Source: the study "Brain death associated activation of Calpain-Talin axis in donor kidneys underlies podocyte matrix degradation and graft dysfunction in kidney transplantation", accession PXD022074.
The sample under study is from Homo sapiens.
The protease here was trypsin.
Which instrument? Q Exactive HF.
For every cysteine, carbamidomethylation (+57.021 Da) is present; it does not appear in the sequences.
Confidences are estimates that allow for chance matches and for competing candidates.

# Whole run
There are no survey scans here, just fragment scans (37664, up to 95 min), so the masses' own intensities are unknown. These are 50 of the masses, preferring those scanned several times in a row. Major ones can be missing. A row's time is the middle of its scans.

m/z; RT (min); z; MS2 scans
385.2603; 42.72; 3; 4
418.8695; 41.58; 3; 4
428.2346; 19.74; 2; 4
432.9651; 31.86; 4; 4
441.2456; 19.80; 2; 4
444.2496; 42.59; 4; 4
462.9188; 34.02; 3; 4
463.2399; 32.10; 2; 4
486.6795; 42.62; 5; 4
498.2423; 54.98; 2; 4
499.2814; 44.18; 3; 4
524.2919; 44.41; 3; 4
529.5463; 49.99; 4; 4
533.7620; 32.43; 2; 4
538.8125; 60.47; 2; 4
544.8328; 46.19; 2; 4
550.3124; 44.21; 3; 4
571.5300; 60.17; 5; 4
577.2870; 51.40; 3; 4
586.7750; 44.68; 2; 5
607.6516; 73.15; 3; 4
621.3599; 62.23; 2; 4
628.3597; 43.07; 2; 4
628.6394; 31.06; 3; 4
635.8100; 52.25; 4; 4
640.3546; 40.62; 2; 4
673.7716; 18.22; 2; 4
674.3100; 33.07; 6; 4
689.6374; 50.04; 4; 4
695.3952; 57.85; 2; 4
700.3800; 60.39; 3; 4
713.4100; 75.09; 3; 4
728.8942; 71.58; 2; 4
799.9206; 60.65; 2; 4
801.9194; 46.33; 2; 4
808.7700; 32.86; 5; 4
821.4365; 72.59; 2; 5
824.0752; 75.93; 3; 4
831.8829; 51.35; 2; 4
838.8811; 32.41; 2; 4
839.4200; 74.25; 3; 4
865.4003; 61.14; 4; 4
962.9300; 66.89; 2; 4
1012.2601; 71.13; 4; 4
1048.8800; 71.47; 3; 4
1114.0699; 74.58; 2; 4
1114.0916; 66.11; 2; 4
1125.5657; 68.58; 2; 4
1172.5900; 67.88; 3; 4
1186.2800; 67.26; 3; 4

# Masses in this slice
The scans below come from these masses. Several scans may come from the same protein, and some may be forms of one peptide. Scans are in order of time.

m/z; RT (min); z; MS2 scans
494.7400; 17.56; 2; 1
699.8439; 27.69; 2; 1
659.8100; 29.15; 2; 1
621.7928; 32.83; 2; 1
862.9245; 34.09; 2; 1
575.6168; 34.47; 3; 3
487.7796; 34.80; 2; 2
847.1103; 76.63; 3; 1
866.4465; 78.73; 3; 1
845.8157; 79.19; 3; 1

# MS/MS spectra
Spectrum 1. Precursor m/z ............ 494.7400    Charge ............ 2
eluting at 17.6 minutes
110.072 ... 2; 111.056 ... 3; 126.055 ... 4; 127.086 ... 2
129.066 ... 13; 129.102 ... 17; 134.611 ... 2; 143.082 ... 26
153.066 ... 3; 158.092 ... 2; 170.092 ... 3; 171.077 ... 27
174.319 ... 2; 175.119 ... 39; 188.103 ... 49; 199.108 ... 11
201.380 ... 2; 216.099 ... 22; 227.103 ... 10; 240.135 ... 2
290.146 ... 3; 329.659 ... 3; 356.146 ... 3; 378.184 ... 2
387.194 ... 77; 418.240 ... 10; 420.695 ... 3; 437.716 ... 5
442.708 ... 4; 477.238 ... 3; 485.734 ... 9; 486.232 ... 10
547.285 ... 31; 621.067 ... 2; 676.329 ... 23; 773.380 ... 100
Explained peaks: 773.380 is y6, 387.194 is y6++, 188.103 is a2, 175.119 is y1, 547.285 is y4, 676.329 is y5, 216.099 is b2, 199.108 is int TP, 227.103 is int PE, 418.240 is y3, 486.232 is precursor-H2O++ isotope, 485.734 is precursor-H2O++, 437.716 is y7++, 329.659 is y5-H2O++, 290.146 is y2, 356.146 is int PEE, 378.184 is y6-H2O++, 158.092 is y1-NH3
Plausible peptides:
- NTPEEKDR 0.99
Protein: Formimidoyltransferase-cyclodeaminase (FTCD, O95954)

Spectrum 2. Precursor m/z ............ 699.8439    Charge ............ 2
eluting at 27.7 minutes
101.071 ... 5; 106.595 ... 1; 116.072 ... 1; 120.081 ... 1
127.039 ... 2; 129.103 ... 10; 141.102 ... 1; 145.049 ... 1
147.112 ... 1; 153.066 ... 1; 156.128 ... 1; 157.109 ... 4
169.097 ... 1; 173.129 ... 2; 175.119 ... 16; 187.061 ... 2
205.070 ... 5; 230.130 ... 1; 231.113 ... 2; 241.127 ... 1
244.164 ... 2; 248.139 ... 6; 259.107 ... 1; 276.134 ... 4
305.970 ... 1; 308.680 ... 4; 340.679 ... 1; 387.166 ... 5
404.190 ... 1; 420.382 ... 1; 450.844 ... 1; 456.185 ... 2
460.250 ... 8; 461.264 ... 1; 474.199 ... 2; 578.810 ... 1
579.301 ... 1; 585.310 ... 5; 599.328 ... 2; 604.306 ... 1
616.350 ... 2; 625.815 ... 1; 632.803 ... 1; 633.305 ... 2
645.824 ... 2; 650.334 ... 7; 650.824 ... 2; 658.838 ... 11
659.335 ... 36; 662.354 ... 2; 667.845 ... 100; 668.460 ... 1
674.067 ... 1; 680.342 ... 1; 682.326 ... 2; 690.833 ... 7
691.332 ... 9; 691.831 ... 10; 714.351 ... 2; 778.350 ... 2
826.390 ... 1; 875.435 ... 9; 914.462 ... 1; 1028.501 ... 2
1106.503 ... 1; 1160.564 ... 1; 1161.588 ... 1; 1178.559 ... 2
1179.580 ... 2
Explained peaks: 667.845 is precursor-CH4SO++, 175.119 is y1, 691.831 is precursor-NH3++ isotope, 691.332 is precursor-NH3++, 690.833 is precursor-H2O++, 248.139 is a2, 387.166 is b3-NH3, 101.071 is a1, 157.109 is y1-H2O, 276.134 is b2, 308.680 is y5-CH4SO++, 474.199 is b4-NH3, 616.350 is y5-CH4SO, 778.350 is y6-NH3, 120.081 is F immonium, 1160.564 is b10-CH4SO, 340.679 is y5++, 604.306 is b5, 259.107 is b2-NH3, 680.342 is y5, 404.190 is b3, 579.301 is y4
Plausible peptides:
- QFQSLDTTM(ox)RR 0.99
Protein: Formimidoyltransferase-cyclodeaminase (FTCD, O95954)

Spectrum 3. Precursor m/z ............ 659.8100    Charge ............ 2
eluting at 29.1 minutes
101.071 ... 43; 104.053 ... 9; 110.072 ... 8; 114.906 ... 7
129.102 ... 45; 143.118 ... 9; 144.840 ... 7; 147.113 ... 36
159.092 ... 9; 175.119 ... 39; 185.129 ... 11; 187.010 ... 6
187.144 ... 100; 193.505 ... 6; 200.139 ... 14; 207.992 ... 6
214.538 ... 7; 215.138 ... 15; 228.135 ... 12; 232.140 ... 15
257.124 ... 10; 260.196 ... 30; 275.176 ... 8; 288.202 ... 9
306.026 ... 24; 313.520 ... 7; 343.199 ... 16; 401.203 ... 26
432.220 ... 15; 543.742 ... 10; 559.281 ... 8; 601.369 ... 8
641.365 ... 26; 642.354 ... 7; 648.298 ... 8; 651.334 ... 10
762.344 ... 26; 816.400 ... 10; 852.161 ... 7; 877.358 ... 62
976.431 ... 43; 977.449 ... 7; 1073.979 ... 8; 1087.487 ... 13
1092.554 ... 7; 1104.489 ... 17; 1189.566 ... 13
Explained peaks: 187.144 is a2, 877.358 is y8, 976.431 is y9, 101.071 is Q immonium, 175.119 is y1, 762.344 is y7, 1104.489 is y10, 343.199 is b3, 215.138 is b2, 232.140 is y2, 432.220 is y4, 200.139 is int QV-CO, 1087.487 is b10, 228.135 is int QV, 543.742 is y10-H2O++, 648.298 is y6
Plausible peptides:
- TIQVDNTDAEGR 0.90
Protein: Cytosol aminopeptidase (LAP3, P28838)

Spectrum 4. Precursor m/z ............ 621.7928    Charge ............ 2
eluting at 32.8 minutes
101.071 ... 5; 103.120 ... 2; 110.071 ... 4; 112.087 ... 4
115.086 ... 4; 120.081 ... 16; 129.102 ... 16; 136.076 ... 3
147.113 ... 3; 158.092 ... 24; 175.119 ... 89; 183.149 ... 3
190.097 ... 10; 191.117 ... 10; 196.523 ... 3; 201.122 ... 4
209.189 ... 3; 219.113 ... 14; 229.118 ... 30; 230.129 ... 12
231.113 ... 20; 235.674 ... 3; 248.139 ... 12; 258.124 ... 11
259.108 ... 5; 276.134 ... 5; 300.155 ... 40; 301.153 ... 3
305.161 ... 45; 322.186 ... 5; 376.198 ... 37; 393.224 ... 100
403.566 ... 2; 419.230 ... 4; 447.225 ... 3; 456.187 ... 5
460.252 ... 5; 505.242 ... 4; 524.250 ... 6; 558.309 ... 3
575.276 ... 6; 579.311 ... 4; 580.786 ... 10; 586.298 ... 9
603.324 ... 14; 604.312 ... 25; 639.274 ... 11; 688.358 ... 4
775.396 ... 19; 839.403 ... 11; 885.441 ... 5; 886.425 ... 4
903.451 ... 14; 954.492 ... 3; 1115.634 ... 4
Compared with scan 2, the neutral mass is about 156.10 Da lighter. Shared peaks include scan 2's b2, b5 and y1. Shifted by that mass: that scan's y5 to 524.250 (y4 here).
Explained peaks: 175.119 is y1, 376.198 is a3, 604.312 is b5, 158.092 is y1-NH3, 775.396 is y7-CH4SO, 120.081 is F immonium, 903.451 is y8-CH4SO, 248.139 is a2, 258.124 is b2-H2O, 839.403 is y7, 639.274 is y5, 586.298 is b5-H2O, 575.276 is y5-CH4SO, 524.250 is y4, 259.108 is b2-NH3, 101.071 is a1, 460.252 is y4-CH4SO, 276.134 is b2, 688.358 is y6-CH4SO, 112.087 is R-NH3 immonium
Plausible peptides:
- QFQSLDTTM(ox)R 0.98
Protein: Formimidoyltransferase-cyclodeaminase (FTCD, O95954)

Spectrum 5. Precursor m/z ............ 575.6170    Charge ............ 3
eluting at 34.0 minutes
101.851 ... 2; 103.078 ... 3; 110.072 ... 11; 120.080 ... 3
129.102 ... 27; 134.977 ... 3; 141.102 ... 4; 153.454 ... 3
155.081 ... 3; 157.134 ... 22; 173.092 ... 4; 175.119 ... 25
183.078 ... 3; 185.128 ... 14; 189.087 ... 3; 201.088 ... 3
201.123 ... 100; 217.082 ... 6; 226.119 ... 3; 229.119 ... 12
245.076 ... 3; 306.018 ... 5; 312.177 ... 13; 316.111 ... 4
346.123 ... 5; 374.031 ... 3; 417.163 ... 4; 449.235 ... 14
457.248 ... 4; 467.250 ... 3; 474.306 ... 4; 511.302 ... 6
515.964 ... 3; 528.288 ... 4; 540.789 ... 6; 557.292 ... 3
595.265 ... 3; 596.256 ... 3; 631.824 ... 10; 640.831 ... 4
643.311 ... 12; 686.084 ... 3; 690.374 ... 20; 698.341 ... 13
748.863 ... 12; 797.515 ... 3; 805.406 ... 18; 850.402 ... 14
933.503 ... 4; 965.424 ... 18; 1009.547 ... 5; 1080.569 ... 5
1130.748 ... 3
Explained peaks: 201.123 is a2, 175.119 is y1, 690.374 is y5, 805.406 is y6, 449.235 is y3, 312.177 is y2, 698.341 is y11++, 229.119 is b2, 748.863 is y12++, 110.072 is H immonium, 631.824 is y10-H2O++, 217.082 is int TD, 540.789 is y8++, 346.123 is int TDE, 1080.569 is y8, 640.831 is y10++, 173.092 is int EA-CO, 933.503 is y7, 417.163 is int TDEA, 245.076 is int DE, 183.078 is int EA-H2O, 201.088 is int EA, 120.080 is F immonium, 467.250 is y7++, 189.087 is int TD-CO
Plausible peptides:
- DITDEAFKDQIHHR 0.99
Protein: Formimidoyltransferase-cyclodeaminase (FTCD, O95954)

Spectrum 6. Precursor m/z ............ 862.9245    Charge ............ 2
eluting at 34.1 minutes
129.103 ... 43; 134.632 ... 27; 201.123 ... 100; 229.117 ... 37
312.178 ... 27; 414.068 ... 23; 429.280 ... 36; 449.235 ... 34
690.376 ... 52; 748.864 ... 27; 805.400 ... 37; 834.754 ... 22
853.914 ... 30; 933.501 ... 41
Same neutral mass as scan 5, at another charge and at about the same time. Recurring here: scan 5's b2, y2, y3, y5, y6, y7 and y12++.
Explained peaks: 201.123 is a2, 690.376 is y5, 933.501 is y7, 805.400 is y6, 229.117 is b2, 449.235 is y3, 853.914 is precursor-H2O++, 312.178 is y2, 748.864 is y12++
Plausible peptides:
- DITDEAFKDQIHHR 0.90
Protein: Formimidoyltransferase-cyclodeaminase (FTCD, O95954)

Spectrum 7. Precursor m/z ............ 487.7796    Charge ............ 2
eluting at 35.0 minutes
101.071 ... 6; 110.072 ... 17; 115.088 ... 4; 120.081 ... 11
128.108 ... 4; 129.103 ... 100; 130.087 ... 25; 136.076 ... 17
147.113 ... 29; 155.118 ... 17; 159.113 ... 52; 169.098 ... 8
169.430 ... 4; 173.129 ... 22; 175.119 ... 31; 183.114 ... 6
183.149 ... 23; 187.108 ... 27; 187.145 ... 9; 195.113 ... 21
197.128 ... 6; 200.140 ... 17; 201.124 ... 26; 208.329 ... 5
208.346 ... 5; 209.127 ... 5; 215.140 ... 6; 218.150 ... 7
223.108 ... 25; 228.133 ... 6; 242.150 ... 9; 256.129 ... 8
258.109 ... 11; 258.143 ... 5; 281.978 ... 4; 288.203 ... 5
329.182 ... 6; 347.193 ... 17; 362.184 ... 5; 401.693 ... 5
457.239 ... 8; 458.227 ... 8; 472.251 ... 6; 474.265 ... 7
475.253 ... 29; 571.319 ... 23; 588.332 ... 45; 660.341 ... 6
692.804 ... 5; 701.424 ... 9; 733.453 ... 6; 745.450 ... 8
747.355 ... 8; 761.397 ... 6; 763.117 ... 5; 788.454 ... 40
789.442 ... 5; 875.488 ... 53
Explained peaks: 129.103 is y1-H2O, 875.488 is y8, 159.113 is a2, 588.332 is y5, 788.454 is y7, 475.253 is y4, 147.113 is y1, 187.108 is b2, 201.124 is y2-NH3, 130.087 is y1-NH3, 200.140 is y2-H2O, 347.193 is y3, 258.109 is int QE, 242.150 is int LQ, 701.424 is y6, 458.227 is y4-NH3, 256.129 is b3-H2O, 457.239 is y4-H2O, 169.098 is b2-H2O, 218.150 is y2, 329.182 is y3-H2O, 101.071 is Q immonium
Plausible peptides:
- VSSLLQEAK 0.99
Protein: Formimidoyltransferase-cyclodeaminase (FTCD, O95954)

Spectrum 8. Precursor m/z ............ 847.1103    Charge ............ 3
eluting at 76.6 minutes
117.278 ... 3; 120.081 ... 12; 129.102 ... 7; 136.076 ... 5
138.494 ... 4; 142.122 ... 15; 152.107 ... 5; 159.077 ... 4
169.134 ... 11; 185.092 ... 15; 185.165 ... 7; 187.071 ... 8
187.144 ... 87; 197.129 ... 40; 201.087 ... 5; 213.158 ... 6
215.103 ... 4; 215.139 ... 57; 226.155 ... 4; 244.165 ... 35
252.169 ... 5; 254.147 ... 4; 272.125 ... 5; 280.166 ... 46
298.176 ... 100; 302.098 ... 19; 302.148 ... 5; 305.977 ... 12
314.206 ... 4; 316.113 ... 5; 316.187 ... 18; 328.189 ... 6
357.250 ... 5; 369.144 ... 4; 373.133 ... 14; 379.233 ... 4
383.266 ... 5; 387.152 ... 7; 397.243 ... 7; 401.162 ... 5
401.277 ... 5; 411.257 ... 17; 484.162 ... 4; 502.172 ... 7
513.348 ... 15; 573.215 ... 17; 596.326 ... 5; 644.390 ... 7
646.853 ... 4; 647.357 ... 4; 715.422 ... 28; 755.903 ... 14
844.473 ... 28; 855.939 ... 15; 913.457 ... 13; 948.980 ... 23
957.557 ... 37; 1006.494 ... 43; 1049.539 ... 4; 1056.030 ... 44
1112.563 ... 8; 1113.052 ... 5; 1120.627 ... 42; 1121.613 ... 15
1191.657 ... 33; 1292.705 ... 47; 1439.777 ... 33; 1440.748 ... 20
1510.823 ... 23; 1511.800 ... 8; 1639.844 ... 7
Explained peaks: 298.176 is b3-H2O, 187.144 is a2, 215.139 is b2, 1292.705 is y11, 1056.030 is y19++, 1006.494 is y18++, 1120.627 is y9, 197.129 is b2-H2O, 957.557 is y8, 244.165 is y2, 1439.777 is y12, 1191.657 is y10, 844.473 is y7, 715.422 is y6, 948.980 is y17++, 1510.823 is y13, 302.098 is int DAD, 316.187 is b3, 411.257 is b4-H2O, 855.939 is y15++, 513.348 is y4, 373.133 is int DADA, 755.903 is y13++, 913.457 is y16++, 120.081 is F immonium, 187.071 is int DA, 1112.563 is y20++, 129.102 is y1-H2O, 185.165 is int LV-CO, 387.152 is int ADAE, 1639.844 is y14, 644.390 is y5, 213.158 is int LV, 328.189 is int LVD, 357.250 is y3, 201.087 is int AE, 596.326 is y10++, 316.113 is int DAE, 272.125 is int AEA, 136.076 is Y immonium, 226.155 is y2-H2O, 215.103 is int VD, 647.357 is y11++ isotope, 159.077 is int DA-CO, 314.206 is int TLV, 646.853 is y11++
Plausible peptides:
- LTTLVDADAEAFTAYLEAMRLPK 0.99
Protein: Formimidoyltransferase-cyclodeaminase (FTCD, O95954)

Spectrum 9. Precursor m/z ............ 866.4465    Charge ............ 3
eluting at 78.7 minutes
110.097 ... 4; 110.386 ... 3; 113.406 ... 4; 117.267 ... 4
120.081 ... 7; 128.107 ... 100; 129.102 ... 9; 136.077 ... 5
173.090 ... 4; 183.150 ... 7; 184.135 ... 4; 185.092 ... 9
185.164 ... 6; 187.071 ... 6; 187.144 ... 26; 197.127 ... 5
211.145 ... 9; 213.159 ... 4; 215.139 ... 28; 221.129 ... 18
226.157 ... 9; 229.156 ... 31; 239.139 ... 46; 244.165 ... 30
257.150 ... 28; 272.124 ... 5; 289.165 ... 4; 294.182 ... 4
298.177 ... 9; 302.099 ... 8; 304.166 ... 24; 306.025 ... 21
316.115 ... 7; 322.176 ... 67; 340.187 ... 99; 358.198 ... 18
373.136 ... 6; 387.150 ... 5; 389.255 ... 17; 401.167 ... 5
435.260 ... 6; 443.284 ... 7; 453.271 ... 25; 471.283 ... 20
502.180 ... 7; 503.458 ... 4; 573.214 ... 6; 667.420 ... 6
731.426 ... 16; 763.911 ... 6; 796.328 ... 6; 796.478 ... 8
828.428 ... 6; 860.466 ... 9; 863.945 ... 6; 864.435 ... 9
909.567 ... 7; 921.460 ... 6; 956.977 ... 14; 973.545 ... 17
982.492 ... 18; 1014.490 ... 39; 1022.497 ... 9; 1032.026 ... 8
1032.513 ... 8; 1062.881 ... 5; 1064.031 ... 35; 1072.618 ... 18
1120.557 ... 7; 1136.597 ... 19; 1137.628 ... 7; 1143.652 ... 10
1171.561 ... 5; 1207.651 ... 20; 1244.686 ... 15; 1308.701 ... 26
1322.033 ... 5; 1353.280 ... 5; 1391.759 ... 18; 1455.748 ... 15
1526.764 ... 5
Explained peaks: 128.107 is a1, 340.187 is b3-H2O, 239.139 is b2-H2O, 1014.490 is y18++, 1064.031 is y19++, 229.156 is a2, 244.165 is y2, 215.139 is int TL, 257.150 is b2, 187.144 is int TL-CO, 1308.701 is y11, 453.271 is b4-H2O, 471.283 is b4, 1207.651 is y10, 1072.618 is y9-CH4SO, 358.198 is b3, 982.492 is y18-CH4SO++, 973.545 is y8, 731.426 is y6, 956.977 is y17++, 1143.652 is y10-CH4SO, 211.145 is int LP, 860.466 is y7, 226.157 is y2-H2O, 129.102 is y1-H2O, 1032.026 is y19-CH4SO++, 302.099 is int DAD, 120.081 is F immonium, 443.284 is a4, 316.115 is int DAE, 1120.557 is y20++, 183.150 is int LP-CO, 187.071 is int DA, 373.136 is int DADA, 863.945 is y15++, 185.164 is int LV-CO, 921.460 is y16++, 828.428 is y14++, 763.911 is y13++, 387.150 is int ADAE, 197.127 is int TL-H2O, 401.167 is int VDAD, 272.124 is int AEA, 136.077 is Y immonium, 213.159 is int LV
Plausible peptides:
- (ac)-LTTLVDADAEAFTAYLEAM(ox)RLPK 0.85
Protein: Formimidoyltransferase-cyclodeaminase (FTCD, O95954)

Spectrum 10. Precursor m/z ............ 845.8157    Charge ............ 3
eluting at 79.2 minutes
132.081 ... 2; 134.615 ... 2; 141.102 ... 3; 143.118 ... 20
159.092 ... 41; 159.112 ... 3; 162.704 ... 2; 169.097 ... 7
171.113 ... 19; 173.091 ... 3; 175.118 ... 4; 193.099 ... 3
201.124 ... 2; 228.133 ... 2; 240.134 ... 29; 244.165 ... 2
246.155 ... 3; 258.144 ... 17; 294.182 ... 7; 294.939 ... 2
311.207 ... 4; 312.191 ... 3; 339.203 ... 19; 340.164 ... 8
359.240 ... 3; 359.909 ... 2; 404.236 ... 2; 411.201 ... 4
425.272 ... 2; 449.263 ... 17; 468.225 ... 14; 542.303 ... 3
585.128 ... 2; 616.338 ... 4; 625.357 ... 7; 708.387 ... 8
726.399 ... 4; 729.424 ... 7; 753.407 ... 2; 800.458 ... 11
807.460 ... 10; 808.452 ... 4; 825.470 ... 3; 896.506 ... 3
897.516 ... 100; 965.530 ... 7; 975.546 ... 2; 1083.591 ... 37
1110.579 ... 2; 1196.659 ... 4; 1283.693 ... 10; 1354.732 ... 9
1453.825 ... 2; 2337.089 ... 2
Explained peaks: 897.516 is y8, 159.092 is W immonium, 1083.591 is y9, 240.134 is b3-H2O, 143.118 is a2, 171.113 is b2, 339.203 is b4-H2O, 449.263 is y8++, 258.144 is b3, 800.458 is y7, 1283.693 is y11, 1354.732 is y12, 625.357 is int PLTLAE, 169.097 is int PA, 729.424 is y6, 294.182 is int PLT-H2O, 1196.659 is y10, 175.118 is y1, 616.338 is y5, 542.303 is y9++, 141.102 is int PA-CO, 246.155 is y2, 359.240 is y3, 312.191 is int PLT, 1453.825 is y13, 201.124 is int TV, 425.272 is int PLTL
Plausible peptides:
- AVSVPLTLAETVASLWPALQELAR 0.90
Protein: Formimidoyltransferase-cyclodeaminase (FTCD, O95954)

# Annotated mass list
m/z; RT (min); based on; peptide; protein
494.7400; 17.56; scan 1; NTPEEKDR; FTCD
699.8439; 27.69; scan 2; QFQSLDTTM(ox)RR; FTCD
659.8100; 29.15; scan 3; TIQVDNTDAEGR; LAP3
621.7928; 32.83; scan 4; QFQSLDTTM(ox)R; FTCD
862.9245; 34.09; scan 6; DITDEAFKDQIHHR; FTCD
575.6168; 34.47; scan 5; DITDEAFKDQIHHR; FTCD
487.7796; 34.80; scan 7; VSSLLQEAK; FTCD
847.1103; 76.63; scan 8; LTTLVDADAEAFTAYLEAMRLPK; FTCD
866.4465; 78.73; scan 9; (ac)-LTTLVDADAEAFTAYLEAM(ox)RLPK; FTCD
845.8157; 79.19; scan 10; AVSVPLTLAETVASLWPALQELAR; FTCD

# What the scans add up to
- Scans 1, 2, 4, 5, 6, 7, 8, 9 and 10: 7 peptides of Formimidoyltransferase-cyclodeaminase (FTCD, O95954). These scans cover residues 383-393, 405-435, 447-470 and 504-526 of its 541 residues.